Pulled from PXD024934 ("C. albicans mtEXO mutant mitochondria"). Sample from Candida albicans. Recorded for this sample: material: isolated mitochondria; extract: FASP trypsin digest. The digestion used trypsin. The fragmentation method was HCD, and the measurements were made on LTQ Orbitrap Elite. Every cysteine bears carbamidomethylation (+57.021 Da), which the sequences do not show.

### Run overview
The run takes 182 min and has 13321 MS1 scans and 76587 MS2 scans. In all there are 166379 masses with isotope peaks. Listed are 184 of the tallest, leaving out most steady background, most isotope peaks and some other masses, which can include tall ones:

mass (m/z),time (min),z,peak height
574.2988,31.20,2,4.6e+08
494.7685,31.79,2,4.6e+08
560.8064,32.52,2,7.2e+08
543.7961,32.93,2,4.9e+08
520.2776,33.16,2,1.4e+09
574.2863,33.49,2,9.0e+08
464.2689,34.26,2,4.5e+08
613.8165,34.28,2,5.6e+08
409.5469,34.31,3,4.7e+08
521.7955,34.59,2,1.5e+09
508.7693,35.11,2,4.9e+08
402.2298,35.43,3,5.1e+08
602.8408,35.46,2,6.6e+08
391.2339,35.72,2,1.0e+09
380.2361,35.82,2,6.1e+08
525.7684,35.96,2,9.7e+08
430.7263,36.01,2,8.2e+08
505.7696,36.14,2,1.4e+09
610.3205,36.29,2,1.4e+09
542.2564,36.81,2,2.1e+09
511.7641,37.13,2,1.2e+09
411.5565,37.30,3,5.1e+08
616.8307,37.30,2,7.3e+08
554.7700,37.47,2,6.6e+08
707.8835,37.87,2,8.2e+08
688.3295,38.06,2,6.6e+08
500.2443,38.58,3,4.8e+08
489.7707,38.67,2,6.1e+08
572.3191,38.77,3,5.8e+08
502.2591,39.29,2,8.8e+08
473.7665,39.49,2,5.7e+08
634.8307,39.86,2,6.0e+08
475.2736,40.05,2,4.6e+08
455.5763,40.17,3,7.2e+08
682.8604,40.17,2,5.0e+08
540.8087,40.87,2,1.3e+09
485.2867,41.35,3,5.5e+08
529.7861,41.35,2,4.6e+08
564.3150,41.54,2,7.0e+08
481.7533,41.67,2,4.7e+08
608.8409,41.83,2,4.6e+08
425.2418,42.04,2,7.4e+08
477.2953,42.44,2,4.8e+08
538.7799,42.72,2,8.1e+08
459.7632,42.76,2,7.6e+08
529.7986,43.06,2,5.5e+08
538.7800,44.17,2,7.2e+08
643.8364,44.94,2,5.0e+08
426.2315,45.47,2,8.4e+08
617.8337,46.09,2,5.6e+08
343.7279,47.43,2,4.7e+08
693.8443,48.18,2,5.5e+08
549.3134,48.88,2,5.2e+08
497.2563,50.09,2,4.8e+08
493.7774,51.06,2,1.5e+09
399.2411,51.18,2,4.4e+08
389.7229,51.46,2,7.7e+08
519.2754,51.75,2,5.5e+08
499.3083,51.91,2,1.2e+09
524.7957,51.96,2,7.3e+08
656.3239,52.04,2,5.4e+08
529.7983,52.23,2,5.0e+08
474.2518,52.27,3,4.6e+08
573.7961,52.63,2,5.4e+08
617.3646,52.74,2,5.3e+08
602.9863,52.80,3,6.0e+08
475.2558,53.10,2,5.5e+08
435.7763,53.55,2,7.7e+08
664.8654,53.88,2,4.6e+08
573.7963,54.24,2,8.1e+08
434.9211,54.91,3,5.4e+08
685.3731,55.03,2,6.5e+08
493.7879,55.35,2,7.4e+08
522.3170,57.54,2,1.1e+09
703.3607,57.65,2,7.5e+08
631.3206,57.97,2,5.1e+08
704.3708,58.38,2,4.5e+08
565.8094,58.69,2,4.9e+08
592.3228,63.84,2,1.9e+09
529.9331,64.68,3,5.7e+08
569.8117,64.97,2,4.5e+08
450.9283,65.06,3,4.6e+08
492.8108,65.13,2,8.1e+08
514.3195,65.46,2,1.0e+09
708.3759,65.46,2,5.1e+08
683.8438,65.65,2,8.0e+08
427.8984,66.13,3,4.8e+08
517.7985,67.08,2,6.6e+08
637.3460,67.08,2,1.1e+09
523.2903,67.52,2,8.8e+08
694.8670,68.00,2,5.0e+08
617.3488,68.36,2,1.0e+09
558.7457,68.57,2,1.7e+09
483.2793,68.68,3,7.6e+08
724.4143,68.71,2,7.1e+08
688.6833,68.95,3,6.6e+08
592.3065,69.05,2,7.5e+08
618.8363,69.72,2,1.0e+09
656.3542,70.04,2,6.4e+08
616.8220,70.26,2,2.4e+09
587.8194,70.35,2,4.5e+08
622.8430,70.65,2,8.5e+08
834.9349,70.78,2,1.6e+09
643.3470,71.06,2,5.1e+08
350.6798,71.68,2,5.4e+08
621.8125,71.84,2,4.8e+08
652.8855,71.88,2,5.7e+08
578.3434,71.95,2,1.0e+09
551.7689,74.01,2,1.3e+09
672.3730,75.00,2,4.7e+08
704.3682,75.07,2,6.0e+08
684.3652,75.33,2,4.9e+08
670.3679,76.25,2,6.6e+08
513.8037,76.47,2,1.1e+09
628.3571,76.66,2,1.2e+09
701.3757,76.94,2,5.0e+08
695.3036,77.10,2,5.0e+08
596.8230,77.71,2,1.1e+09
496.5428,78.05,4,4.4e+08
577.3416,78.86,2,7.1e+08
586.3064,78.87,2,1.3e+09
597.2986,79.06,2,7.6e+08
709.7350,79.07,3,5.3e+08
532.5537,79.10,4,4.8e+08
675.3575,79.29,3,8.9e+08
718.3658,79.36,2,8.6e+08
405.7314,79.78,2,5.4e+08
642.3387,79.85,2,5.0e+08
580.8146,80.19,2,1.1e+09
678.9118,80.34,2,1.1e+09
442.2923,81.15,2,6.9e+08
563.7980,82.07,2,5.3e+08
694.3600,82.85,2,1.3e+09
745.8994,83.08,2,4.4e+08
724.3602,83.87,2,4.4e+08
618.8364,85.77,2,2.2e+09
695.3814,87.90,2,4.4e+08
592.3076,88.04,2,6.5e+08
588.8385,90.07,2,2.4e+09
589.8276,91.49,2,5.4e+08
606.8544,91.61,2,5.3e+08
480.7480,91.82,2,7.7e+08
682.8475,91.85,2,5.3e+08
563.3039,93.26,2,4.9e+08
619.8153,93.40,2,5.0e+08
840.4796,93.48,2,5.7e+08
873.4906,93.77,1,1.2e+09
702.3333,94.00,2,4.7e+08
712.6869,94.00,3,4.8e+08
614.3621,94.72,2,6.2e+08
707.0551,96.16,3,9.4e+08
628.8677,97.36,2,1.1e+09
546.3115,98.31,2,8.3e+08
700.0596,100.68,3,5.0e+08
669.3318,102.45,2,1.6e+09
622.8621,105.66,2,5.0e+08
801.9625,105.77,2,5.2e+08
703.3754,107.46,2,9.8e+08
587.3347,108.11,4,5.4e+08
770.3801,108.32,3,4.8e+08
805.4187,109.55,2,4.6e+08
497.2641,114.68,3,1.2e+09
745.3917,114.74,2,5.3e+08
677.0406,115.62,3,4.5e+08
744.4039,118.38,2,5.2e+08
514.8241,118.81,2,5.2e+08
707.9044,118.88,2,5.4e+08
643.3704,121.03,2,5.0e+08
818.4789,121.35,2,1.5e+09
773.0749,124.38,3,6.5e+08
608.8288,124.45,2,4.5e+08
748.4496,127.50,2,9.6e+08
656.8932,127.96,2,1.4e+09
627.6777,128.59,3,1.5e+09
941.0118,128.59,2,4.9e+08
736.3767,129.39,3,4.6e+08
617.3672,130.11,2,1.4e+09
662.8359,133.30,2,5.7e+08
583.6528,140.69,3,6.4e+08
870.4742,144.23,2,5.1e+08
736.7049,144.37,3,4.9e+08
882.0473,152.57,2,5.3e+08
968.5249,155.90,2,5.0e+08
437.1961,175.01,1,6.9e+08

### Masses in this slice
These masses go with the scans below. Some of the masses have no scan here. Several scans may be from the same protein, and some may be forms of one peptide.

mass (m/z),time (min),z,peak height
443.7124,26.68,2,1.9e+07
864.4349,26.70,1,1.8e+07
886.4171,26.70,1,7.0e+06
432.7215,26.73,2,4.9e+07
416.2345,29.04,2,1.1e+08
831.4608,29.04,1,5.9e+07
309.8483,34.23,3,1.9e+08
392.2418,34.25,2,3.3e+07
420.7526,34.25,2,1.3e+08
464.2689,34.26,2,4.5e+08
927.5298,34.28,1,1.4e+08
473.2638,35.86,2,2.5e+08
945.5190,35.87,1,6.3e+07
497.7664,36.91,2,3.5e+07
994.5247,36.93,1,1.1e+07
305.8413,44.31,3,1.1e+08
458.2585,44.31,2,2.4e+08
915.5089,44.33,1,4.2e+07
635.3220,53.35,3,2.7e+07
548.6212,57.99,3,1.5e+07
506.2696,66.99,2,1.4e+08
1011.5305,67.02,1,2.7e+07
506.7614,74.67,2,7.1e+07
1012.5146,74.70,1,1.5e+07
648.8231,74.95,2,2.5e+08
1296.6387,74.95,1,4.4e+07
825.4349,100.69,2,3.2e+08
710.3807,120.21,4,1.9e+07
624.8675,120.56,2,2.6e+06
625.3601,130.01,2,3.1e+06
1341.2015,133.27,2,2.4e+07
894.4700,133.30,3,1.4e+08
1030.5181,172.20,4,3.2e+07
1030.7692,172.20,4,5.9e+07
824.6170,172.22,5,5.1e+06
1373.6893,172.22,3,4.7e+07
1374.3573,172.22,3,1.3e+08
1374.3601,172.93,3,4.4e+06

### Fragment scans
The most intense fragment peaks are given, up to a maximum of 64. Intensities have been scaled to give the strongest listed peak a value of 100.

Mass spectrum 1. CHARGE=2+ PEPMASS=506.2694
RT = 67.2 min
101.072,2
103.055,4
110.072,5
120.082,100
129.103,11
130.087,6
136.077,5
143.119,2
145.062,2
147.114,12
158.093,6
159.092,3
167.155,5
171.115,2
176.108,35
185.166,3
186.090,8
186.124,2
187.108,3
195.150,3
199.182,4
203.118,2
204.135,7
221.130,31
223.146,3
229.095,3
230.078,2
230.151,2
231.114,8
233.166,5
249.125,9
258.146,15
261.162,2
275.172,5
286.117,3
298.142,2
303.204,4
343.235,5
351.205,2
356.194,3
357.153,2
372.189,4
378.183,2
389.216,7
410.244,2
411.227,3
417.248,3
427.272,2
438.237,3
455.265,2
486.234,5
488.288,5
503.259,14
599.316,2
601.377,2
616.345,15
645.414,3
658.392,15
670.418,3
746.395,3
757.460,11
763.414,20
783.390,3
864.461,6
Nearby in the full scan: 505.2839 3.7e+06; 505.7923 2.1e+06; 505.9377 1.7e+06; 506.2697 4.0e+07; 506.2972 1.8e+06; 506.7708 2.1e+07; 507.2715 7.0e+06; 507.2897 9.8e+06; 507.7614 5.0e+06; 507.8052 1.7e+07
Peak annotations:
147.114 → y(1)
275.172 → y(3)
389.216 → y(4)
503.259 → y(5)
616.345 → y(6)
763.414 → y(7)
864.461 → y(8)
249.125 → b(2)
129.103 → y(1)-H2O
130.087 → y(1)-NH3
258.146 → y(3)-NH3
372.189 → y(4)-NH3
486.234 → y(5)-NH3
599.316 → y(6)-NH3
231.114 → b(2)-H2O
378.183 → b(3)-H2O
221.130 → a(2)
229.095 → internal-NN
233.166 → internal-FL-CO
261.162 → internal-FL
286.117 → internal-NNG
357.153 → internal-NNGA
120.082 → F immonium
Best hit: FTFLNNGAK
Conf.: 95%
Protein: Cytochrome b-c1 complex subunit 2, mitochondrial (QCR2, P83782)

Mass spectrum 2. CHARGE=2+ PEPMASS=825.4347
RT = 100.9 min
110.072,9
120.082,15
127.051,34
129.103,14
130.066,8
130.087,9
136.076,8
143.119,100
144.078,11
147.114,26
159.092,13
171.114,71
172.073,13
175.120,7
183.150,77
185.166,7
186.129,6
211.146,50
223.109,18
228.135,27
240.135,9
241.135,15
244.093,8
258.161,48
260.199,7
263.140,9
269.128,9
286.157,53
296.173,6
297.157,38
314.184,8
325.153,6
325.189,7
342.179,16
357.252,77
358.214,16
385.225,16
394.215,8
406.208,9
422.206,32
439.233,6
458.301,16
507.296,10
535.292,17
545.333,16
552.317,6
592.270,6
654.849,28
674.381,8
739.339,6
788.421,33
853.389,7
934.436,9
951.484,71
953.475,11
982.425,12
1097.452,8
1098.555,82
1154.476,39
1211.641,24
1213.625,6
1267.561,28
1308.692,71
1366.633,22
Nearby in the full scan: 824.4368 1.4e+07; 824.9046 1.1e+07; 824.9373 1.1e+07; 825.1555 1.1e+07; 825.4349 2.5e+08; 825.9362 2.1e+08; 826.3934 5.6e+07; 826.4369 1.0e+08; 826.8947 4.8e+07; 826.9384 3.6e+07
Peak annotations:
147.114 → y(1)
260.199 → y(2)
357.252 → y(3)
458.301 → y(4)
545.333 → y(5)
674.381 → y(6)
788.421 → y(7)
951.484 → y(8)
1098.555 → y(9)
1211.641 → y(10)
1308.692 → y(11)
654.849 → y(11)++
171.114 → b(2)
228.135 → b(3)
342.179 → b(4)
439.233 → b(5)
552.317 → b(6)
129.103 → y(1)-H2O
130.087 → y(1)-NH3
325.153 → b(4)-NH3
422.206 → b(5)-NH3
535.292 → b(6)-NH3
143.119 → a(2)
314.184 → a(4)
144.078 → internal-GN-CO
172.073 → internal-GN
183.150 → internal-PL-CO
211.146 → internal-PL
244.093 → internal-NE
269.128 → internal-GNP
325.189 → internal-NPL
358.214 → internal-PLF
120.082 → F immonium
136.076 → Y immonium
Best hit: GLGNPLFYNESTPIK
Conf.: 99%
Protein: Cytochrome b-c1 complex subunit 2, mitochondrial (QCR2, P83782)

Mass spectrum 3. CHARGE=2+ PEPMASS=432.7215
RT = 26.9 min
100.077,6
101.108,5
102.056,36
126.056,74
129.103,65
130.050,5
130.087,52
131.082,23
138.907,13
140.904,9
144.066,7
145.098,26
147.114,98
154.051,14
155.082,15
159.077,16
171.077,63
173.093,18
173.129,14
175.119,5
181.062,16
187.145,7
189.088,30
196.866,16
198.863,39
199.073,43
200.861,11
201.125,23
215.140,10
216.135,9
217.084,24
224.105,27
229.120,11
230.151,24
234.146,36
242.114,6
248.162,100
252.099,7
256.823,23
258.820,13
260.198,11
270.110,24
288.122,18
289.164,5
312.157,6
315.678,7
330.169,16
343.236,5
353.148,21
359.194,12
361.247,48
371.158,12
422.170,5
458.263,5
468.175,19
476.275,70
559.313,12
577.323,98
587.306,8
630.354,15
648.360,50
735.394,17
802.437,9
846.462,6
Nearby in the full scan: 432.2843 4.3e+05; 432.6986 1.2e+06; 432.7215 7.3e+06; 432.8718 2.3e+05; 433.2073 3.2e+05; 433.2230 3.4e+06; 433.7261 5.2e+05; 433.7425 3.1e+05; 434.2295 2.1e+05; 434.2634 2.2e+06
Peak annotations:
147.114 → y(1)
248.162 → y(2)
361.247 → y(3)
476.275 → y(4)
577.323 → y(5)
289.164 → y(5)++
648.360 → y(6)
735.394 → y(7)
217.084 → b(2)
288.122 → b(3)
129.103 → y(1)-H2O
130.087 → y(1)-NH3
230.151 → y(2)-H2O
343.236 → y(3)-H2O
458.263 → y(4)-H2O
559.313 → y(5)-H2O
630.354 → y(6)-H2O
315.678 → y(6)-H2O++
359.194 → y(7)-H2O++
199.073 → b(2)-H2O
270.110 → b(3)-H2O
371.158 → b(4)-H2O
102.056 → a(1)
189.088 → a(2)
131.082 → internal-SA-CO
145.098 → internal-AT-CO
155.082 → internal-AT-H2O
159.077 → internal-SA
173.093 → internal-AT
187.145 → internal-LT-CO
201.125 → internal-DL-CO
215.140 → internal-LT
229.120 → internal-DL
312.157 → internal-TDL-H2O
330.169 → internal-TDL
101.108 → K immonium
Best hit: ESATDLTK
Conf.: 99%
Protein: Cytochrome b-c1 complex subunit 2, mitochondrial (QCR2, P83782)

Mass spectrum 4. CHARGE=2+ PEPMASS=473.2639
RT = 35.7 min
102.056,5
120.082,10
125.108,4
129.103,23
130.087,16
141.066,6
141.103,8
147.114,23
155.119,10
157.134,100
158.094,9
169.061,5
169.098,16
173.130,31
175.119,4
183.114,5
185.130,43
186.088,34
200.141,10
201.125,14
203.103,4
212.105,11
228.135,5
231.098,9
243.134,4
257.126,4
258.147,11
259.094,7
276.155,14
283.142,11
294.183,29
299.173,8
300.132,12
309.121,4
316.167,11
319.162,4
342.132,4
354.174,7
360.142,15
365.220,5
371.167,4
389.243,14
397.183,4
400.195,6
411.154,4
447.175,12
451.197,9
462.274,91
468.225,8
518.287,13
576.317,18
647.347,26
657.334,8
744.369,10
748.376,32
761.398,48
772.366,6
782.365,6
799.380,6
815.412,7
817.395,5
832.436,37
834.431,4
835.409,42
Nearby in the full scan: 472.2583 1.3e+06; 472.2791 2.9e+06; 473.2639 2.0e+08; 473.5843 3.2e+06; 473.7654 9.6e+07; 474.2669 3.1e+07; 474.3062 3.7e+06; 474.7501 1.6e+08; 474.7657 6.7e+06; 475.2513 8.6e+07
Peak annotations:
147.114 → y(1)
294.183 → y(2)
365.220 → y(3)
462.274 → y(4)
576.317 → y(5)
761.398 → y(7)
832.436 → y(8)
185.130 → b(2)
299.173 → b(3)
129.103 → y(1)-H2O
130.087 → y(1)-NH3
744.369 → y(7)-NH3
815.412 → y(8)-NH3
157.134 → a(2)
141.103 → internal-PA-CO
158.094 → internal-AN-CO
169.098 → internal-PA
186.088 → internal-AN
212.105 → internal-NP
257.126 → internal-ANA
283.142 → internal-ANP
300.132 → internal-NAN
316.167 → internal-PAF
371.167 → internal-ANAN
397.183 → internal-NANP
120.082 → F immonium
Best hit: LANANPAFK
Conf.: 99%
Protein: Cytochrome b-c1 complex subunit 2, mitochondrial (QCR2, P83782)

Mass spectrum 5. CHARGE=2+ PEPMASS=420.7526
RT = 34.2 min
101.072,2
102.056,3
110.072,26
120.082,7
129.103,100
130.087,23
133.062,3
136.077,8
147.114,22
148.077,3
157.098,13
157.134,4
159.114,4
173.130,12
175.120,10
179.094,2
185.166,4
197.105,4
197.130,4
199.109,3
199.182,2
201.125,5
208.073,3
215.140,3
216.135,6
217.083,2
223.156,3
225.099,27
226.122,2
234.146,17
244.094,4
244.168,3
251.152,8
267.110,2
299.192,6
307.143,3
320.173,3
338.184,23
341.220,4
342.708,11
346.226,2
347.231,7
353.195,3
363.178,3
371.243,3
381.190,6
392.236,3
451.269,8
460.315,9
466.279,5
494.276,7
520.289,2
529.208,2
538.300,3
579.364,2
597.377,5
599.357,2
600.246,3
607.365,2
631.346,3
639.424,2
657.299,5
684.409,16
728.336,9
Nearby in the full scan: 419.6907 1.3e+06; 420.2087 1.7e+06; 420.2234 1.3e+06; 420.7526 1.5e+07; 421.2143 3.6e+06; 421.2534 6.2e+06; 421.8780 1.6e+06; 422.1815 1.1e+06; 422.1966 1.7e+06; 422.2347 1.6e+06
Peak annotations:
147.114 → y(1)
234.146 → y(2)
347.231 → y(3)
460.315 → y(4)
597.377 → y(5)
299.192 → y(5)++
684.409 → y(6)
342.708 → y(6)++
157.098 → b(2)
381.190 → b(4)
494.276 → b(5)
607.365 → b(6)
130.087 → y(1)-NH3
579.364 → y(5)-H2O
226.122 → b(3)-H2O
363.178 → b(4)-H2O
129.103 → a(2)
216.135 → a(3)
353.195 → a(4)
466.279 → a(5)
173.130 → internal-LS-CO
197.105 → internal-SH-CO
201.125 → internal-LS
223.156 → internal-HL-CO
225.099 → internal-SH
251.152 → internal-HL
320.173 → internal-SHL-H2O
338.184 → internal-SHL
451.269 → internal-SHLL
110.072 → H immonium
Best hit: GVSHLLSK
Conf.: 99%
Protein: Cytochrome b-c1 complex subunit 2, mitochondrial (QCR2, P83782)

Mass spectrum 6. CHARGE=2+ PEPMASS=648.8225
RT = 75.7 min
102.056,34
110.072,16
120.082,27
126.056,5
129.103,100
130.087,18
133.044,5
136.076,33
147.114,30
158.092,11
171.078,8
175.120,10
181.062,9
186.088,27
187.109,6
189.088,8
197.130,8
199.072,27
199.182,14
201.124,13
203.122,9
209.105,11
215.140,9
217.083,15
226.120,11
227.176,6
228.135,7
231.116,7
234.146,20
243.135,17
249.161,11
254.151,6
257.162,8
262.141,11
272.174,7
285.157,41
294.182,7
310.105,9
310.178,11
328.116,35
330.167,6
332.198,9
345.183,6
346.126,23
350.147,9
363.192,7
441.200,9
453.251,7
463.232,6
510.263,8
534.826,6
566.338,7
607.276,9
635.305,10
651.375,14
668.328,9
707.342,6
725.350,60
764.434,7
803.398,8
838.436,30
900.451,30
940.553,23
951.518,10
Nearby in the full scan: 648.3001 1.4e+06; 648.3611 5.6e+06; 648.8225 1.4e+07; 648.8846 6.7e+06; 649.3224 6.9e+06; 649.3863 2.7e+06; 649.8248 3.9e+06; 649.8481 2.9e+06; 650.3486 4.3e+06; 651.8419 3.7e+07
Peak annotations:
147.114 → y(1)
234.146 → y(2)
363.192 → y(3)
510.263 → y(4)
668.328 → y(6)
725.350 → y(7)
838.436 → y(8)
951.518 → y(9)
217.083 → b(2)
346.126 → b(3)
129.103 → y(1)-H2O
130.087 → y(1)-NH3
707.342 → y(7)-H2O
199.072 → b(2)-H2O
328.116 → b(3)-H2O
441.200 → b(4)-H2O
102.056 → a(1)
189.088 → a(2)
228.135 → internal-LGG
330.167 → internal-SEL
120.082 → F immonium
Best hit: ESELLGGTFESK
Conf.: 99%
Protein: Cytochrome b-c1 complex subunit 2, mitochondrial (QCR2, P83782)

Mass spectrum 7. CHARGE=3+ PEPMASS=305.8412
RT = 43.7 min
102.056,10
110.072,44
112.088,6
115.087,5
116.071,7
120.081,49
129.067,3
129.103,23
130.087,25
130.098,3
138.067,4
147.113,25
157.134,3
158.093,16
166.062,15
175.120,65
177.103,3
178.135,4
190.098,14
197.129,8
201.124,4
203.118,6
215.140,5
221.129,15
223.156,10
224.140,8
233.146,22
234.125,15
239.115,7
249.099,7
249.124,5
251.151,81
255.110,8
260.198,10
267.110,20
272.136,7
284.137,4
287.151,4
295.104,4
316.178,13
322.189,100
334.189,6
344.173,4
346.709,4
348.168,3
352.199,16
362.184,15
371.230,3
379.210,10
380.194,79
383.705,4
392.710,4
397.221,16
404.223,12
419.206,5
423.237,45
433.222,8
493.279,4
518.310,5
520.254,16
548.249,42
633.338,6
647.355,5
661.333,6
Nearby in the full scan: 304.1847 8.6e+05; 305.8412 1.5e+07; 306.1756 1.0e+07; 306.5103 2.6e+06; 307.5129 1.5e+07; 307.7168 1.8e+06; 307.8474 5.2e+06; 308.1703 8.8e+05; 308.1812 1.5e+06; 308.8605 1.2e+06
Peak annotations:
175.120 → y(1)
322.189 → y(2)
423.237 → y(3)
251.151 → b(2)
380.194 → b(3)
493.279 → b(4)
158.093 → y(1)-NH3
203.118 → y(3)-H2O++
518.310 → y(4)-H2O
647.355 → y(5)-H2O
392.710 → y(6)-H2O++
362.184 → b(3)-H2O
223.156 → a(2)
352.199 → a(3)
197.129 → internal-IT-H2O
215.140 → internal-IT
221.129 → internal-TF-CO
239.115 → internal-HE-CO
249.099 → internal-HE-H2O
249.124 → internal-TF
267.110 → internal-HE
102.056 → E immonium
110.072 → H immonium
112.088 → R-NH3 immonium
120.081 → F immonium
Best hit: LHEITFR
Conf.: 99%
Protein: Cytochrome b-c1 complex subunit 2, mitochondrial (QCR2, P83782)

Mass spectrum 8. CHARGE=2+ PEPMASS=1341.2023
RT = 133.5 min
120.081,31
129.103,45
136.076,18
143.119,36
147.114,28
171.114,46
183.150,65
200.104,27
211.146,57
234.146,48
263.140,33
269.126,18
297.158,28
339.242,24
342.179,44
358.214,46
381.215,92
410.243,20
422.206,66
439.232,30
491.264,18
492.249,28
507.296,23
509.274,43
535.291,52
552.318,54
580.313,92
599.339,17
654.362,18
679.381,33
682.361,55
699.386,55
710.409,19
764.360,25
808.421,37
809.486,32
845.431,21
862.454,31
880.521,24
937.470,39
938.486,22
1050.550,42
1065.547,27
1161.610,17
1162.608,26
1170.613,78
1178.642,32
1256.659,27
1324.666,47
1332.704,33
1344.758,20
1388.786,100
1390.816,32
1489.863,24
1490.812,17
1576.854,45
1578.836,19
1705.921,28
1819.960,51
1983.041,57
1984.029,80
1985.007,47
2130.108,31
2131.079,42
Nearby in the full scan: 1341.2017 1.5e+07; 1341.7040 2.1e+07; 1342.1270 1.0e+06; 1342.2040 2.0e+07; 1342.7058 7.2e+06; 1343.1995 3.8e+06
Against scan 2, this peptide measures about 1031.54 Da heavier. The peaks in common include scan 2's b(2), b(4), b(5), b(6) and y(1). Shifted by that mass: scan 2's y(3) to 1388.786 (y(12) here), y(5) to 1576.854 (y(14) here), y(6) to 1705.921 (y(15) here), y(7) to 1819.960 (y(16) here), y(8) to 1983.041 (y(17) here).
Peak annotations:
147.114 → y(1)
234.146 → y(2)
381.215 → y(3)
509.274 → y(4)
580.313 → y(5)
679.381 → y(6)
808.421 → y(7)
937.470 → y(8)
1050.550 → y(9)
1178.642 → y(10)
1388.786 → y(12)
1576.854 → y(14)
1705.921 → y(15)
1819.960 → y(16)
1983.041 → y(17)
2130.108 → y(18)
1065.547 → y(18)++
1170.613 → y(20)++
171.114 → b(2)
342.179 → b(4)
439.232 → b(5)
552.318 → b(6)
699.386 → b(7)
862.454 → b(8)
129.103 → y(1)-H2O
491.264 → y(4)-H2O
492.249 → y(4)-NH3
1161.610 → y(10)-NH3
422.206 → b(5)-NH3
535.291 → b(6)-NH3
682.361 → b(7)-NH3
845.431 → b(8)-NH3
1985.007 → b(18)-H2O
143.119 → a(2)
1332.704 → precursor-NH3++
183.150 → internal-PL-CO
200.104 → internal-AQ
211.146 → internal-PL
269.126 → internal-GNP
339.242 → internal-PIK
358.214 → internal-PLF
710.409 → internal-PIKLEE
764.360 → internal-PLFYNE
120.081 → F immonium
136.076 → Y immonium
1984.029 → y(17) M+1
Best hit: GLGNPLFYNESTPIKLEEVAQFSK
Conf.: 99%
Protein: Cytochrome b-c1 complex subunit 2, mitochondrial (QCR2, P83782)

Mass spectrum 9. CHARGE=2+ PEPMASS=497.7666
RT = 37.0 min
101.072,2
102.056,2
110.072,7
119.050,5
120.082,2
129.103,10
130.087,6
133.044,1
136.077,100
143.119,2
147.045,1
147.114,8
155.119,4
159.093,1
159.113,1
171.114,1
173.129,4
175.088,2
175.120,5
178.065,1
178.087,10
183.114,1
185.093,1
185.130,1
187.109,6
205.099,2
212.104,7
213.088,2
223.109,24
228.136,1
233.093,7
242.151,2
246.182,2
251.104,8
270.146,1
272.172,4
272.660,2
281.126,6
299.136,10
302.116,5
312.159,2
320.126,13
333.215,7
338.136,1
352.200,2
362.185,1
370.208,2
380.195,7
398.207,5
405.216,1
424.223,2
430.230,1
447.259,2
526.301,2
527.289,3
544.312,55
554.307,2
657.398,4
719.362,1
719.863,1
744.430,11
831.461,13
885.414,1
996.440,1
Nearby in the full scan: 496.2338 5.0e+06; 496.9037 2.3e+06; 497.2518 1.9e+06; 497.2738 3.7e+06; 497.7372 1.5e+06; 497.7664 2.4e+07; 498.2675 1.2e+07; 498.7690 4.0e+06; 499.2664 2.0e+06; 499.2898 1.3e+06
Peak annotations:
147.114 → y(1)
246.182 → y(2)
333.215 → y(3)
447.259 → y(4)
544.312 → y(5)
272.660 → y(5)++
657.398 → y(6)
744.430 → y(7)
831.461 → y(8)
251.104 → b(2)
338.136 → b(3)
129.103 → y(1)-H2O
130.087 → y(1)-NH3
430.230 → y(4)-NH3
526.301 → y(5)-H2O
527.289 → y(5)-NH3
233.093 → b(2)-H2O
320.126 → b(3)-H2O
223.109 → a(2)
159.113 → internal-SV-CO
187.109 → internal-SV
212.104 → internal-PN
281.126 → internal-PNS-H2O
299.136 → internal-PNS
398.207 → internal-PNSV
136.077 → Y immonium
Best hit: YSSIPNSVK
Conf.: 99%
Protein: Cytochrome b-c1 complex subunit 2, mitochondrial (QCR2, P83782)

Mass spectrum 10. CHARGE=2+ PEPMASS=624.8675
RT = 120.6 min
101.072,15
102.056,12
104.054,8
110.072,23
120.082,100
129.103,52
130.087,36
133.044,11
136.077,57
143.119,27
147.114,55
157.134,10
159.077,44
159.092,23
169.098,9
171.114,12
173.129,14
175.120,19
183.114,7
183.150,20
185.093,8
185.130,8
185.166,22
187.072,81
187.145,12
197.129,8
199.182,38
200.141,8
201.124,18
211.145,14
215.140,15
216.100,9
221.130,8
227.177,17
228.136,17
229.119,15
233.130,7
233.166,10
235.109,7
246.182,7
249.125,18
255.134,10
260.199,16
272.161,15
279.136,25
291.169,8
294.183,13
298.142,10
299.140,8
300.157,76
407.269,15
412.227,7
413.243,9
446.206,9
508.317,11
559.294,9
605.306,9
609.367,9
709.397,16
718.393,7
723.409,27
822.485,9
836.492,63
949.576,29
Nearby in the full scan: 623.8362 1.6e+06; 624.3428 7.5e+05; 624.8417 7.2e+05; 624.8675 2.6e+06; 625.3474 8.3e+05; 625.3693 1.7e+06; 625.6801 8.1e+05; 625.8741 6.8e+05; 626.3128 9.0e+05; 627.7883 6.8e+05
Peak annotations:
147.114 → y(1)
260.199 → y(2)
407.269 → y(3)
508.317 → y(4)
609.367 → y(5)
723.409 → y(6)
836.492 → y(7)
949.576 → y(8)
187.072 → b(2)
300.157 → b(3)
413.243 → b(4)
129.103 → y(1)-H2O
130.087 → y(1)-NH3
159.077 → a(2)
272.161 → a(3)
157.134 → internal-AL-CO
185.130 → internal-AL
199.182 → internal-LI-CO
200.141 → internal-LN-CO
216.100 → internal-NT
221.130 → internal-TF-CO
227.177 → internal-LI
228.136 → internal-LN
249.125 → internal-TF
120.082 → F immonium
Best hit: DALILNTTFLK
Conf.: 99%
Protein: Cytochrome b-c1 complex subunit 2, mitochondrial (QCR2, P83782)

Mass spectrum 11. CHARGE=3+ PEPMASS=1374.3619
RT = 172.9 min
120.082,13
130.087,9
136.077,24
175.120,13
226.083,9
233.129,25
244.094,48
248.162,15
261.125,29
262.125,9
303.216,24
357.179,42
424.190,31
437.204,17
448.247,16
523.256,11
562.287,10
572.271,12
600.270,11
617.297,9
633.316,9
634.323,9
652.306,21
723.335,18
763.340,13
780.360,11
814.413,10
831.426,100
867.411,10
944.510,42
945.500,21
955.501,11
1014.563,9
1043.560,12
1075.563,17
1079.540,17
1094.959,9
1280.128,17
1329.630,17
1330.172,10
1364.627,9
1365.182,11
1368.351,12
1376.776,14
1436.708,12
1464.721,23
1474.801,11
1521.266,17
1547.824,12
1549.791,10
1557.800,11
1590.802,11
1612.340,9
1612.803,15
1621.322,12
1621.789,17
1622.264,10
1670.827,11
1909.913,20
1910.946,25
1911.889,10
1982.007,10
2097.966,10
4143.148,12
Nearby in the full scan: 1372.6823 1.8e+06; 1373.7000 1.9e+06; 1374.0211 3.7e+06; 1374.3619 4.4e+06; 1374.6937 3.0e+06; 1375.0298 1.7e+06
Peak annotations:
248.162 → y(2)
448.247 → y(4)
562.287 → y(5)
633.316 → y(6)
831.426 → y(8)
944.510 → y(9)
1043.560 → y(10)
1547.824 → y(14)
1910.946 → y(17)
1982.007 → y(18)
1280.128 → y(23)++
1329.630 → y(24)++
1464.721 → y(27)++
1521.266 → y(28)++
1621.322 → y(30)++
1670.827 → y(31)++
244.094 → b(2)
357.179 → b(3)
617.297 → b(5)
780.360 → b(6)
130.087 → y(1)-NH3
814.413 → y(8)-NH3
1612.340 → y(30)-H2O++
1612.803 → y(30)-NH3++
226.083 → b(2)-H2O
437.204 → b(4)-NH3
600.270 → b(5)-NH3
763.340 → b(6)-NH3
1368.351 → precursor-NH3+++
233.129 → internal-PY-CO
261.125 → internal-PY
424.190 → internal-PYY
523.256 → internal-PYYV
652.306 → internal-PYYVE
723.335 → internal-PYYVEA
120.082 → F immonium
136.077 → Y immonium
634.323 → y(6) M+1
Best hit: QDLPYYVEALGNVVSNTQFAPHEFN[Deamidated]EIVLPTANAETK at M+1
Conf.: 90%
Protein: Cytochrome b-c1 complex subunit 2, mitochondrial (QCR2, P83782)

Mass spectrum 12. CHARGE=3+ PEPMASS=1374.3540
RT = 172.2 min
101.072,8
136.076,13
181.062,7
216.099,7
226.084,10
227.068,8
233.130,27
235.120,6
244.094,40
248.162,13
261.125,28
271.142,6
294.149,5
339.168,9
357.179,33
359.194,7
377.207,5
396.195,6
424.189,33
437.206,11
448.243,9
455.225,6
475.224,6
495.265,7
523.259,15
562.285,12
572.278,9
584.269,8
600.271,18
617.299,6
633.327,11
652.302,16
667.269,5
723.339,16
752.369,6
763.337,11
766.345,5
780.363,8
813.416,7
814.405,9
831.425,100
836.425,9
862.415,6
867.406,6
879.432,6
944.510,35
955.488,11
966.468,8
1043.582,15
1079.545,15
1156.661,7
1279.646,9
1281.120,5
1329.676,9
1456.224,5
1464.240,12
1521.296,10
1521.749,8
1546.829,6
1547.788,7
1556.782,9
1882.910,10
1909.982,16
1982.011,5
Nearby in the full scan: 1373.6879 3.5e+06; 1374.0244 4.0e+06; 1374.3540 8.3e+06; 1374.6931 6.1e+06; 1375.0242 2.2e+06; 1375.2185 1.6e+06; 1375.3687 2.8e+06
Peak annotations:
248.162 → y(2)
377.207 → y(3)
448.243 → y(4)
562.285 → y(5)
633.327 → y(6)
831.425 → y(8)
944.510 → y(9)
1043.582 → y(10)
1156.661 → y(11)
1546.829 → y(14)
1909.982 → y(17)
955.488 → y(17)++
1279.646 → y(23)++
1464.240 → y(27)++
244.094 → b(2)
357.179 → b(3)
617.299 → b(5)
780.363 → b(6)
879.432 → b(7)
359.194 → y(3)-H2O
813.416 → y(8)-H2O
814.405 → y(8)-NH3
1547.788 → y(29)-NH3++
226.084 → b(2)-H2O
227.068 → b(2)-NH3
339.168 → b(3)-H2O
437.206 → b(4)-NH3
600.271 → b(5)-NH3
763.337 → b(6)-NH3
862.415 → b(7)-NH3
101.072 → a(1)
216.099 → a(2)
752.369 → a(6)
233.130 → internal-PY-CO
235.120 → internal-PH
261.125 → internal-PY
271.142 → internal-GNV
424.189 → internal-PYY
455.225 → internal-PTANA
523.259 → internal-PYYV
584.269 → internal-PTANAE
652.302 → internal-PYYVE
723.339 → internal-PYYVEA
136.076 → Y immonium
Best hit: QDLPYYVEALGNVVSNTQFAPHEFNEIVLPTANAETK at M+2
Conf.: 50%
Other contenders: QDLPYYVEALGN[Deamidated]VVSNTQFAPHEFNEIVLPTANAETK at M+1 (prob. 30%); QDLPYYVEALGNVVSN[Deamidated]TQFAPHEFNEIVLPTANAETK at M+1 (prob. 10%)
The 1 Da shift has two readings: isotope or deamidation.
Protein: Cytochrome b-c1 complex subunit 2, mitochondrial (QCR2, P83782)

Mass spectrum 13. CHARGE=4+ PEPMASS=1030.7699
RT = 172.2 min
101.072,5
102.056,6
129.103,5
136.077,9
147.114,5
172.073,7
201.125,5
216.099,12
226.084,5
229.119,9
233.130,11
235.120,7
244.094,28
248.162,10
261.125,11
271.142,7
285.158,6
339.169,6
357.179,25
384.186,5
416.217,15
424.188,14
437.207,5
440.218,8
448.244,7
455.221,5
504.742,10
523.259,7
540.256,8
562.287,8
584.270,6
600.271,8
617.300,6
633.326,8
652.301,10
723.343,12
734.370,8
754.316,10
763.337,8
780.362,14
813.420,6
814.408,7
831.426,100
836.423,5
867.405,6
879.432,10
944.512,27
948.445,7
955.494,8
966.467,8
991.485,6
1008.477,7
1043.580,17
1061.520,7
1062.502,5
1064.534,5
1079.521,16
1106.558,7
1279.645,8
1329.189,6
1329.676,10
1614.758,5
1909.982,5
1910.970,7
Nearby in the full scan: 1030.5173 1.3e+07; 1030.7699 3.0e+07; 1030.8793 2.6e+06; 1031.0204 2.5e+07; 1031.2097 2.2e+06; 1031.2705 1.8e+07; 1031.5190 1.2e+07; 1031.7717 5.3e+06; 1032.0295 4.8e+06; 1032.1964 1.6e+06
Peak annotations:
147.114 → y(1)
248.162 → y(2)
448.244 → y(4)
562.287 → y(5)
633.326 → y(6)
734.370 → y(7)
831.426 → y(8)
416.217 → y(8)++
944.512 → y(9)
1043.580 → y(10)
1909.982 → y(17)
955.494 → y(17)++
1279.645 → y(23)++
244.094 → b(2)
357.179 → b(3)
617.300 → b(5)
780.362 → b(6)
879.432 → b(7)
1008.477 → b(8)
1079.521 → b(9)
129.103 → y(1)-H2O
813.420 → y(8)-H2O
814.408 → y(8)-NH3
226.084 → b(2)-H2O
339.169 → b(3)-H2O
437.207 → b(4)-NH3
600.271 → b(5)-NH3
763.337 → b(6)-NH3
101.072 → a(1)
216.099 → a(2)
172.073 → internal-GN
201.125 → internal-DL-CO
229.119 → internal-DL
233.130 → internal-PY-CO
235.120 → internal-PH
261.125 → internal-PY
271.142 → internal-GNV
285.158 → internal-LGN
424.188 → internal-PYY
523.259 → internal-PYYV
584.270 → internal-PTANAE
652.301 → internal-PYYVE
723.343 → internal-PYYVEA
754.316 → internal-PHEFNE
102.056 → E immonium
136.077 → Y immonium
1910.970 → y(17) M+1
Best hit: QDLPYYVEALGNVVSNTQFAPHEFNEIVLPTANAETK at M+1
Conf.: 90%
Other contenders: QDLPYYVEALGN[Deamidated]VVSNTQFAPHEFNEIVLPTANAETK (prob. 5%)
The 1 Da shift has two readings: isotope or deamidation.
Protein: Cytochrome b-c1 complex subunit 2, mitochondrial (QCR2, P83782)

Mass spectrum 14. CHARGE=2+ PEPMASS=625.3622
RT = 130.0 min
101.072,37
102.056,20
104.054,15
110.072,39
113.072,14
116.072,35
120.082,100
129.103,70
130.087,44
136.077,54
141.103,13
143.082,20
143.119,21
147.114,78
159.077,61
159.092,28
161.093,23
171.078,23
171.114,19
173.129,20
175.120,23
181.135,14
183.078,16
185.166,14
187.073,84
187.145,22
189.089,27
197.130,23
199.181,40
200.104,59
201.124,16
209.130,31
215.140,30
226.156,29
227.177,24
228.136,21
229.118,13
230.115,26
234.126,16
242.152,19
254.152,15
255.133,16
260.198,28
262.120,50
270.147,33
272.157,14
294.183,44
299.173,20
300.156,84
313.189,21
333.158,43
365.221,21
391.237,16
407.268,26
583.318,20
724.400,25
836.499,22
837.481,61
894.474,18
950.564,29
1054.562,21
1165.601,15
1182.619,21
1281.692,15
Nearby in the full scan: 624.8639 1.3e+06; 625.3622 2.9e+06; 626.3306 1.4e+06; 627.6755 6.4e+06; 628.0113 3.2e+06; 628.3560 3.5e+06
Compared with scan 10, this peptide measures about 0.99 Da heavier. The peaks in common include scan 10's b(2), b(3), y(1), y(2) and y(3). Shifted by that mass: scan 10's y(6) to 724.400, y(7) to 837.481, y(8) to 950.564.
Peak annotations:
147.114 → y(1)
260.198 → y(2)
407.268 → y(3)
724.400 → y(6)
837.481 → y(7)
950.564 → y(8)
187.073 → b(2)
300.156 → b(3)
129.103 → y(1)-H2O
130.087 → y(1)-NH3
159.077 → a(2)
120.082 → F immonium
Best hit: DALILN[Deamidated]TTFLK
Conf.: 95%
Protein: Cytochrome b-c1 complex subunit 2, mitochondrial (QCR2, P83782)

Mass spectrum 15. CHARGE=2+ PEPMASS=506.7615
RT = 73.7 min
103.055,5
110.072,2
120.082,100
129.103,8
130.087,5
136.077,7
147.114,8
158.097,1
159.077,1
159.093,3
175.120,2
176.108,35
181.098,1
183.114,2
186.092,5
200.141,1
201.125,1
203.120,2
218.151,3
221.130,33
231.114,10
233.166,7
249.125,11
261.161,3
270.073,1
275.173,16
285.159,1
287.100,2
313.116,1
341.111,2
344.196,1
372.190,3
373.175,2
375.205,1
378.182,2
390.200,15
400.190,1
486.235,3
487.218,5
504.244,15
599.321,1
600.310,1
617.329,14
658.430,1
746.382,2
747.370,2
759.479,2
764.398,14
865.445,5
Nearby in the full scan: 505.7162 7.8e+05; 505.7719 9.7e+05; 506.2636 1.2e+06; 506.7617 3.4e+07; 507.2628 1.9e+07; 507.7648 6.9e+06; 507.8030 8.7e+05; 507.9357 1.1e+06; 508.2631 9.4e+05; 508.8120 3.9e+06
Compared with scan 1, this peptide measures about 0.98 Da heavier. Shared peaks include that scan's b(2), y(1) and y(3). Moved by the same mass: that scan's y(4) to 390.200, y(5) to 504.244, y(6) to 617.329, y(7) to 764.398, y(8) to 865.445.
Peak annotations:
147.114 → y(1)
218.151 → y(2)
275.173 → y(3)
390.200 → y(4)
504.244 → y(5)
617.329 → y(6)
764.398 → y(7)
865.445 → y(8)
249.125 → b(2)
129.103 → y(1)-H2O
130.087 → y(1)-NH3
200.141 → y(2)-H2O
201.125 → y(2)-NH3
372.190 → y(4)-H2O
373.175 → y(4)-NH3
487.218 → y(5)-NH3
747.370 → y(7)-NH3
231.114 → b(2)-H2O
378.182 → b(3)-H2O
221.130 → a(2)
233.166 → internal-FL-CO
261.161 → internal-FL
287.100 → internal-NN[Deamidated]G
375.205 → internal-FLN
120.082 → F immonium
Best hit: FTFLNN[Deamidated]GAK
Conf.: 99%
Protein: Cytochrome b-c1 complex subunit 2, mitochondrial (QCR2, P83782)

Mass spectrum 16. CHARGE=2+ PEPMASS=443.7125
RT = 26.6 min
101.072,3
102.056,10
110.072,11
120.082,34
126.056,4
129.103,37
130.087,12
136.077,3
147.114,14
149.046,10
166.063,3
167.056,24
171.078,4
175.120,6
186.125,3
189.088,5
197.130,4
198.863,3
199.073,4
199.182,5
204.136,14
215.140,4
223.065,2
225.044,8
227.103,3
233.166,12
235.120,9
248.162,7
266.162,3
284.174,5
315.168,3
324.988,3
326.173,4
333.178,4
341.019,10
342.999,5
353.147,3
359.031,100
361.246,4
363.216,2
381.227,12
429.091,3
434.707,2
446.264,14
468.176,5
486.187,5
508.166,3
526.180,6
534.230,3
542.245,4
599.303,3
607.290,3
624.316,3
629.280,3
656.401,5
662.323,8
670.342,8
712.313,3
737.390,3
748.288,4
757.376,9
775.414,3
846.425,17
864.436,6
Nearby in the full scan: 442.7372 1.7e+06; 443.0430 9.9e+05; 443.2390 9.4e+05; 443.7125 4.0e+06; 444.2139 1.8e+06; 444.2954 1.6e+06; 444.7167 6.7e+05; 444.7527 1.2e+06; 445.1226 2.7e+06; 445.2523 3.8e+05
Against scan 3, the neutral mass is about 21.98 Da heavier. Shared peaks include scan 3's y(1), y(2) and y(3). Moved by the same mass: that scan's y(5) to 599.303, y(6) to 670.342, y(7) to 757.376.
Peak annotations:
147.114 → y(1)
248.162 → y(2)
361.246 → y(3)
599.303 → y(5)
670.342 → y(6)
757.376 → y(7)
526.180 → b(5)
129.103 → y(1)-H2O
130.087 → y(1)-NH3
199.073 → b(2)-H2O
508.166 → b(5)-H2O
102.056 → a(1)
189.088 → a(2)
434.707 → precursor-H2O++
Best hit: ESATDLTK plus a sodium ion in place of a proton (+21.982 Da), site not determined
Conf.: 90%
Protein: Cytochrome b-c1 complex subunit 2, mitochondrial (QCR2, P83782)

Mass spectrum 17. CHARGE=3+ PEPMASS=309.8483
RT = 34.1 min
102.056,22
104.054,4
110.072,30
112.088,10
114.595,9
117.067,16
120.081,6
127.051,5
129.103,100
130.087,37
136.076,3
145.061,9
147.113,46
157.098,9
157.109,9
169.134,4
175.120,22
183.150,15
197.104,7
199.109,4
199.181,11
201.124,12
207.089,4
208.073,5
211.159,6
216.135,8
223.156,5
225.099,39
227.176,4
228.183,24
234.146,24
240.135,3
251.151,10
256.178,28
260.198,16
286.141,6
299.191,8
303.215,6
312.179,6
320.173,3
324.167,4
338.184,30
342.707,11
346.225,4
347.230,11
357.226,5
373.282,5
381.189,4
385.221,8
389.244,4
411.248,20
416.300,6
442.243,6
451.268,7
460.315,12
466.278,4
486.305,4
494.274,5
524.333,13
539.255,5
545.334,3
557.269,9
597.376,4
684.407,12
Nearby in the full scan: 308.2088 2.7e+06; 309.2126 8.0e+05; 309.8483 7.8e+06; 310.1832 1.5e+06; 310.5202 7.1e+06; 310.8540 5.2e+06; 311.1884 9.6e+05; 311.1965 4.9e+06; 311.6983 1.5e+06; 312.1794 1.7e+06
Compared with scan 5, this peptide measures about 87.03 Da heavier. The two peak together, so the shorter may have broken off the longer in the ion source. Recurring here: scan 5's y(1), y(2), y(3), y(4), y(5), y(5)++, y(6) and y(6)++.
Peak annotations:
147.113 → y(1)
234.146 → y(2)
347.230 → y(3)
460.315 → y(4)
597.376 → y(5)
299.191 → y(5)++
684.407 → y(6)
342.707 → y(6)++
145.061 → b(2)
129.103 → y(1)-H2O
130.087 → y(1)-NH3
127.051 → b(2)-H2O
117.067 → a(2)
216.135 → a(3)
320.173 → internal-SHL-H2O
324.167 → internal-VSH
338.184 → internal-SHL
381.189 → internal-GVSH
451.268 → internal-SHLL
110.072 → H immonium
Best hit: SGVSHLLSK
Conf.: 99%
Protein: Cytochrome b-c1 complex subunit 2, mitochondrial (QCR2, P83782)

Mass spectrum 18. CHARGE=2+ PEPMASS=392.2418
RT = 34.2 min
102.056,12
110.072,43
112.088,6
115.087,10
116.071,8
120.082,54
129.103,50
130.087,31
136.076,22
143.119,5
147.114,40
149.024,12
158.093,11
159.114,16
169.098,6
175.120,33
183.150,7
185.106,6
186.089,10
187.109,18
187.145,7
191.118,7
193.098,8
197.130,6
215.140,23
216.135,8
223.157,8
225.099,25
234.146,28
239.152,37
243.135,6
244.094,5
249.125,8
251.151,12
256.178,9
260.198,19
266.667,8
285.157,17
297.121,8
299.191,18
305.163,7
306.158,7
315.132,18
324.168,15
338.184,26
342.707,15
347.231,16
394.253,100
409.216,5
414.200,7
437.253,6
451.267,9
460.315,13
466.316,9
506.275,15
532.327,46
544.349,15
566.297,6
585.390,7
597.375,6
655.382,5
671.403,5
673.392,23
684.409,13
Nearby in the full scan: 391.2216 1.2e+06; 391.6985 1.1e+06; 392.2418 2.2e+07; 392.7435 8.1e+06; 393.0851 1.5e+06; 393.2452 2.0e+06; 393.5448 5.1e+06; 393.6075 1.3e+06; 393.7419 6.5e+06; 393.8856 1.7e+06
Compared with scan 5, the neutral mass is about 57.02 Da lighter. The two peak together, so the shorter may have broken off the longer in the ion source. The peaks in common include scan 5's y(1), y(2), y(3), y(4), y(5), y(5)++, y(6) and y(6)++. Moved by the same mass: scan 5's b(4) to 324.168 (b(3) here), b(5) to 437.253 (b(4) here).
Peak annotations:
147.114 → y(1)
234.146 → y(2)
347.231 → y(3)
460.315 → y(4)
597.375 → y(5)
299.191 → y(5)++
684.409 → y(6)
342.707 → y(6)++
187.109 → b(2)
324.168 → b(3)
437.253 → b(4)
129.103 → y(1)-H2O
130.087 → y(1)-NH3
216.135 → y(2)-H2O
169.098 → b(2)-H2O
306.158 → b(3)-H2O
532.327 → b(5)-H2O
266.667 → b(5)-H2O++
159.114 → a(2)
338.184 → internal-SHL
451.267 → internal-SHLL
110.072 → H immonium
Best hit: VSHLLSK
Conf.: 99%
Protein: Cytochrome b-c1 complex subunit 2, mitochondrial (QCR2, P83782)

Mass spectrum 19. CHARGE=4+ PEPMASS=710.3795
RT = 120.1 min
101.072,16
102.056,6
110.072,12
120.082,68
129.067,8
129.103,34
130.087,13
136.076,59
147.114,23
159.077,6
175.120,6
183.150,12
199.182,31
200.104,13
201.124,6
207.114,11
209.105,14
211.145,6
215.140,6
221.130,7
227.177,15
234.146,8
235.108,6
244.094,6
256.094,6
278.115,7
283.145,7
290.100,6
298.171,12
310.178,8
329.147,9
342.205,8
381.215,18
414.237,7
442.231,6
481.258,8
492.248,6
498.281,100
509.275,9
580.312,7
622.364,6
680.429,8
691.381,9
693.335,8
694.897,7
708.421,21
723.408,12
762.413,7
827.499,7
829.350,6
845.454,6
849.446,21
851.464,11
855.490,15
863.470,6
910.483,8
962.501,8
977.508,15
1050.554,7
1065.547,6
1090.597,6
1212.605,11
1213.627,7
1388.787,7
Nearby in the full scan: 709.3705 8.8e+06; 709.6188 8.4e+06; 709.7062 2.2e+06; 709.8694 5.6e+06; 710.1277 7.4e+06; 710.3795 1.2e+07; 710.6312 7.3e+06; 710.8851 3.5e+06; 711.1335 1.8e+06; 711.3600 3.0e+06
Peak annotations:
147.114 → y(1)
234.146 → y(2)
381.215 → y(3)
509.275 → y(4)
580.312 → y(5)
1050.554 → y(9)
1388.787 → y(12)
694.897 → y(12)++
910.483 → y(16)++
1065.547 → y(18)++
498.281 → b(5)
298.171 → b(6)++
708.421 → b(7)
855.490 → b(8)
129.103 → y(1)-H2O
130.087 → y(1)-NH3
492.248 → y(4)-NH3
481.258 → b(5)-NH3
680.429 → a(7)
827.499 → a(8)
183.150 → internal-PL-CO
200.104 → internal-AQ
207.114 → internal-FS-CO
211.145 → internal-PL
235.108 → internal-FS
244.094 → internal-NE
278.115 → internal-YN
101.072 → Q immonium
102.056 → E immonium
120.082 → F immonium
136.076 → Y immonium
Best hit: RGLGNPLFYNESTPIKLEEVAQFSK at M+1
Conf.: 99%
Protein: Cytochrome b-c1 complex subunit 2, mitochondrial (QCR2, P83782)

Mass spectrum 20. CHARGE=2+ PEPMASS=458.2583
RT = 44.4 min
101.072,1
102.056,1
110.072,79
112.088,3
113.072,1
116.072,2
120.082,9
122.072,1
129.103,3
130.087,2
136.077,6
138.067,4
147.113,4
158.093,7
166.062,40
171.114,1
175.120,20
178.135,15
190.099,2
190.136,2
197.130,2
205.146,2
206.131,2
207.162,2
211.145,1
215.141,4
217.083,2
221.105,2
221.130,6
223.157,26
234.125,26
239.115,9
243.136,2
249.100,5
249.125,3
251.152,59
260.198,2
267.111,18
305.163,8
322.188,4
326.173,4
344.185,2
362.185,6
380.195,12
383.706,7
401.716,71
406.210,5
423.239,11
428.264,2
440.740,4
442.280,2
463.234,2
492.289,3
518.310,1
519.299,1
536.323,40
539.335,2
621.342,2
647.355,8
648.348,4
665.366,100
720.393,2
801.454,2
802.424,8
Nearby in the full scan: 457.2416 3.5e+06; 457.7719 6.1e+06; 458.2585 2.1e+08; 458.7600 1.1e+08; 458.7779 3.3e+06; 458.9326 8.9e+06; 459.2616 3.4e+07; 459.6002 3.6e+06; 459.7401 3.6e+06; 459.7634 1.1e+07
Same neutral mass as scan 7, in a different charge state. Shared peaks include that scan's b(2), b(3), y(1), y(2) and y(3).
Peak annotations:
175.120 → y(1)
322.188 → y(2)
423.239 → y(3)
536.323 → y(4)
665.366 → y(5)
802.424 → y(6)
401.716 → y(6)++
251.152 → b(2)
380.195 → b(3)
158.093 → y(1)-NH3
305.163 → y(2)-NH3
406.210 → y(3)-NH3
518.310 → y(4)-H2O
519.299 → y(4)-NH3
647.355 → y(5)-H2O
362.185 → b(3)-H2O
223.157 → a(2)
197.130 → internal-IT-H2O
215.141 → internal-IT
221.130 → internal-TF-CO
239.115 → internal-HE-CO
243.136 → internal-EI
249.100 → internal-HE-H2O
249.125 → internal-TF
267.111 → internal-HE
326.173 → internal-EIT-H2O
344.185 → internal-EIT
102.056 → E immonium
110.072 → H immonium
112.088 → R-NH3 immonium
120.082 → F immonium
Best hit: LHEITFR
Conf.: 99%
Protein: Cytochrome b-c1 complex subunit 2, mitochondrial (QCR2, P83782)

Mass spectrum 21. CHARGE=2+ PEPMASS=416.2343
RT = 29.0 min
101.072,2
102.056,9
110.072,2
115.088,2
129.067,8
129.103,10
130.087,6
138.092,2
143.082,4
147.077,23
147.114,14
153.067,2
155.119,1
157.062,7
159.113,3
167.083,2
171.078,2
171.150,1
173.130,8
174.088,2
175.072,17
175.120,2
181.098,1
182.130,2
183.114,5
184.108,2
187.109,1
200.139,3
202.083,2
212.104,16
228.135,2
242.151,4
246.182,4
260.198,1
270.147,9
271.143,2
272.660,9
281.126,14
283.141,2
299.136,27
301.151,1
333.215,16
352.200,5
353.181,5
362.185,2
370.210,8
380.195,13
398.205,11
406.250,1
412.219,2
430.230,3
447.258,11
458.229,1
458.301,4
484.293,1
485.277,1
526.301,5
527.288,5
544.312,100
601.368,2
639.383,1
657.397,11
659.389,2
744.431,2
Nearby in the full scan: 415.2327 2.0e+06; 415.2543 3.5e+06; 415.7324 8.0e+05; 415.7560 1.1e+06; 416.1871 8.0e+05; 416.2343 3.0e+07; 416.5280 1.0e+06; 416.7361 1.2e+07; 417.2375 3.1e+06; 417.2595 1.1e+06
Compared with scan 9, the neutral mass is about 163.06 Da lighter. Recurring here: that scan's y(1), y(2), y(3), y(4), y(5), y(5)++, y(6) and y(7). Shifted by that mass: scan 9's b(3) to 175.072 (b(2) here).
Peak annotations:
147.114 → y(1)
246.182 → y(2)
333.215 → y(3)
447.258 → y(4)
544.312 → y(5)
272.660 → y(5)++
657.397 → y(6)
744.431 → y(7)
175.072 → b(2)
129.103 → y(1)-H2O
130.087 → y(1)-NH3
430.230 → y(4)-NH3
526.301 → y(5)-H2O
527.288 → y(5)-NH3
639.383 → y(6)-H2O
157.062 → b(2)-H2O
270.147 → b(3)-H2O
147.077 → a(2)
159.113 → internal-SV-CO
174.088 → internal-NS-CO
184.108 → internal-PN-CO
187.109 → internal-SV
202.083 → internal-NS
212.104 → internal-PN
281.126 → internal-PNS-H2O
283.141 → internal-NSV-H2O
299.136 → internal-PNS
301.151 → internal-NSV
398.205 → internal-PNSV
412.219 → internal-SIPN
Best hit: SSIPNSVK
Conf.: 99%
Protein: Cytochrome b-c1 complex subunit 2, mitochondrial (QCR2, P83782)

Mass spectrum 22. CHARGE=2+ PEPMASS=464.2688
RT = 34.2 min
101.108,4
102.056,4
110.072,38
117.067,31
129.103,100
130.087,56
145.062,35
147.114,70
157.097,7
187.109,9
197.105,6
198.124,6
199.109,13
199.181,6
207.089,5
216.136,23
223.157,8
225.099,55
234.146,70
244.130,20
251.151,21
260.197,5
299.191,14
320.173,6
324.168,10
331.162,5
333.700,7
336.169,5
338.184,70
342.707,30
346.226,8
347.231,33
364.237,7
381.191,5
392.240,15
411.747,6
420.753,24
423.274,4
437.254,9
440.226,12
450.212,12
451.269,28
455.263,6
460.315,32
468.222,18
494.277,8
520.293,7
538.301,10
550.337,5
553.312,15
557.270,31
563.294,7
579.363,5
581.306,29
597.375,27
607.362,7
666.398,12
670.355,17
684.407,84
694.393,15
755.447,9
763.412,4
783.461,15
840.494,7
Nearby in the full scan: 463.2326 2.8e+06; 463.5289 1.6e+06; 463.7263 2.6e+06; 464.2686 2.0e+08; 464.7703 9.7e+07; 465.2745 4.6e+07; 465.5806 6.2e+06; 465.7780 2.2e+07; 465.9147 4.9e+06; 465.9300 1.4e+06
The same neutral mass as scan 17, at another charge and at about the same time. Recurring here: that scan's y(1), y(2), y(3), y(4), y(5), y(5)++, y(6) and y(6)++.
Peak annotations:
147.114 → y(1)
234.146 → y(2)
347.231 → y(3)
460.315 → y(4)
597.375 → y(5)
299.191 → y(5)++
684.407 → y(6)
342.707 → y(6)++
392.240 → y(7)++
840.494 → y(8)
420.753 → y(8)++
145.062 → b(2)
244.130 → b(3)
331.162 → b(4)
468.222 → b(5)
581.306 → b(6)
694.393 → b(7)
129.103 → y(1)-H2O
130.087 → y(1)-NH3
579.363 → y(5)-H2O
666.398 → y(6)-H2O
333.700 → y(6)-H2O++
411.747 → y(8)-H2O++
450.212 → b(5)-H2O
563.294 → b(6)-H2O
763.412 → b(8)-H2O
117.067 → a(2)
216.136 → a(3)
440.226 → a(5)
553.312 → a(6)
455.263 → precursor-H2O++
157.097 → internal-GV
187.109 → internal-VS
197.105 → internal-SH-CO
207.089 → internal-SH-H2O
223.157 → internal-HL-CO
225.099 → internal-SH
251.151 → internal-HL
320.173 → internal-SHL-H2O
324.168 → internal-VSH
338.184 → internal-SHL
364.237 → internal-HLL
381.191 → internal-GVSH
437.254 → internal-VSHL
451.269 → internal-SHLL
101.108 → K immonium
110.072 → H immonium
Best hit: SGVSHLLSK
Conf.: 99%
Protein: Cytochrome b-c1 complex subunit 2, mitochondrial (QCR2, P83782)

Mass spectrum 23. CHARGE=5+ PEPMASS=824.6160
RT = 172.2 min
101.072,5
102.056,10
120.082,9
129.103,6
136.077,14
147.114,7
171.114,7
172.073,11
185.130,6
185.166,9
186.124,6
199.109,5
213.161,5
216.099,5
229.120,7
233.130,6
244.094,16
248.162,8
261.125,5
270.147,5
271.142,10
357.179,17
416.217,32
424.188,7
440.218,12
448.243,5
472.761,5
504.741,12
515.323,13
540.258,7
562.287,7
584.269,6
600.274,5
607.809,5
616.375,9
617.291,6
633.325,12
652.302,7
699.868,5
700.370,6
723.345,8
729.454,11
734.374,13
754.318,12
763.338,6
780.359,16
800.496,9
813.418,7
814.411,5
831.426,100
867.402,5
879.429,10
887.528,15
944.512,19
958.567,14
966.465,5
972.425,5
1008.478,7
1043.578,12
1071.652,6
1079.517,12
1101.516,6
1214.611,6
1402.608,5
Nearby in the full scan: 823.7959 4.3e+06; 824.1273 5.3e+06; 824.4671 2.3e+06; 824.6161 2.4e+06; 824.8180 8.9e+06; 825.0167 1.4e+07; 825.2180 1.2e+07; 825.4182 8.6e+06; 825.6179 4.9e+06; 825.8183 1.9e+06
Peak annotations:
147.114 → y(1)
248.162 → y(2)
448.243 → y(4)
562.287 → y(5)
633.325 → y(6)
734.374 → y(7)
831.426 → y(8)
416.217 → y(8)++
944.512 → y(9)
472.761 → y(9)++
1043.578 → y(10)
244.094 → b(2)
357.179 → b(3)
617.291 → b(5)
780.359 → b(6)
879.429 → b(7)
1008.478 → b(8)
1079.517 → b(9)
129.103 → y(1)-H2O
813.418 → y(8)-H2O
600.274 → b(5)-NH3
763.338 → b(6)-NH3
101.072 → a(1)
216.099 → a(2)
171.114 → internal-LG
172.073 → internal-GN
185.130 → internal-AL
185.166 → internal-IV-CO
199.109 → internal-PT
213.161 → internal-IV
229.120 → internal-DL
233.130 → internal-PY-CO
261.125 → internal-PY
270.147 → internal-PTA
271.142 → internal-GNV
424.188 → internal-PYY
584.269 → internal-PTANAE
652.302 → internal-PYYVE
754.318 → internal-PHEFNE
102.056 → E immonium
120.082 → F immonium
136.077 → Y immonium
Best hit: QDLPYYVEALGNVVSNTQFAPHEFNEIVLPTANAETK
Conf.: 90%
Protein: Cytochrome b-c1 complex subunit 2, mitochondrial (QCR2, P83782)

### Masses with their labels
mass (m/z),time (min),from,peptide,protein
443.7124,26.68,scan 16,ESATDLTK with a sodium ion in place of a proton (+21.982 Da); the site is not settled,QCR2
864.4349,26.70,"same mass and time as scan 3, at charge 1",ESATDLTK,QCR2
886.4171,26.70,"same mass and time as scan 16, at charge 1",ESATDLTK with a sodium ion in place of a proton (+21.982 Da) (unlocalised),QCR2
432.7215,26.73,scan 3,ESATDLTK,QCR2
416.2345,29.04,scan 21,SSIPNSVK,QCR2
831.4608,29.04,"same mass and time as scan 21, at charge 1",SSIPNSVK,QCR2
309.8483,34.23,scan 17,SGVSHLLSK,QCR2
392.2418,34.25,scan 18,VSHLLSK,QCR2
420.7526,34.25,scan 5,GVSHLLSK,QCR2
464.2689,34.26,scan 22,SGVSHLLSK,QCR2
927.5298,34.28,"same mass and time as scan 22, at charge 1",SGVSHLLSK,QCR2
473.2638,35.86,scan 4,LANANPAFK,QCR2
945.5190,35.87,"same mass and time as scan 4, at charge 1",LANANPAFK,QCR2
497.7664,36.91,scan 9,YSSIPNSVK,QCR2
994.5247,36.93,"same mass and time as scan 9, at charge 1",YSSIPNSVK,QCR2
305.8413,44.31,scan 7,LHEITFR,QCR2
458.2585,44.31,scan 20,LHEITFR,QCR2
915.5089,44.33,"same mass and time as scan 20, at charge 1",LHEITFR,QCR2
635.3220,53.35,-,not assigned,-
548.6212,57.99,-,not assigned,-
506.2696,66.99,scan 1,FTFLNNGAK,QCR2
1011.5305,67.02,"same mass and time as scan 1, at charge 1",FTFLNNGAK,QCR2
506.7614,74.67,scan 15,FTFLNN[Deamidated]GAK,QCR2
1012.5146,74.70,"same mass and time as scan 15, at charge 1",FTFLNN[Deamidated]GAK,QCR2
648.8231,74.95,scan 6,ESELLGGTFESK,QCR2
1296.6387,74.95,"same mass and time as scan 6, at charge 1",ESELLGGTFESK,QCR2
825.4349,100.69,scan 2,GLGNPLFYNESTPIK,QCR2
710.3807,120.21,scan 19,RGLGNPLFYNESTPIKLEEVAQFSK at M+1,QCR2
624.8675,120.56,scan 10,DALILNTTFLK,QCR2
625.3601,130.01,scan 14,DALILN[Deamidated]TTFLK,QCR2
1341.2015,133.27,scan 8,GLGNPLFYNESTPIKLEEVAQFSK,QCR2
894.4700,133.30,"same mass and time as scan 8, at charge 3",GLGNPLFYNESTPIKLEEVAQFSK,QCR2
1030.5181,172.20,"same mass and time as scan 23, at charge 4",QDLPYYVEALGNVVSNTQFAPHEFNEIVLPTANAETK,QCR2
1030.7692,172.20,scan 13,QDLPYYVEALGNVVSNTQFAPHEFNEIVLPTANAETK at M+1,QCR2
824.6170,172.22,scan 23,QDLPYYVEALGNVVSNTQFAPHEFNEIVLPTANAETK,QCR2
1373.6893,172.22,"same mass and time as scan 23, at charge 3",QDLPYYVEALGNVVSNTQFAPHEFNEIVLPTANAETK,QCR2
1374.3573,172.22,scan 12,QDLPYYVEALGNVVSNTQFAPHEFNEIVLPTANAETK at M+2 (uncertain),QCR2
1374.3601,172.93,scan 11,QDLPYYVEALGNVVSNTQFAPHEFN[Deamidated]EIVLPTANAETK at M+1,QCR2

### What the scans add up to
- Scans 1, 2, 3, 4, 5, 6, 7, 8, 9, 10, 11, 12, 13, 14, 15, 16, 17, 18, 19, 20, 21, 22 and 23: 15 peptides of Cytochrome b-c1 complex subunit 2, mitochondrial (QCR2, P83782). These scans cover residues 10-18, 23-30, 45-62, 70-81, 85-141 and 146-177 of its 374 residues.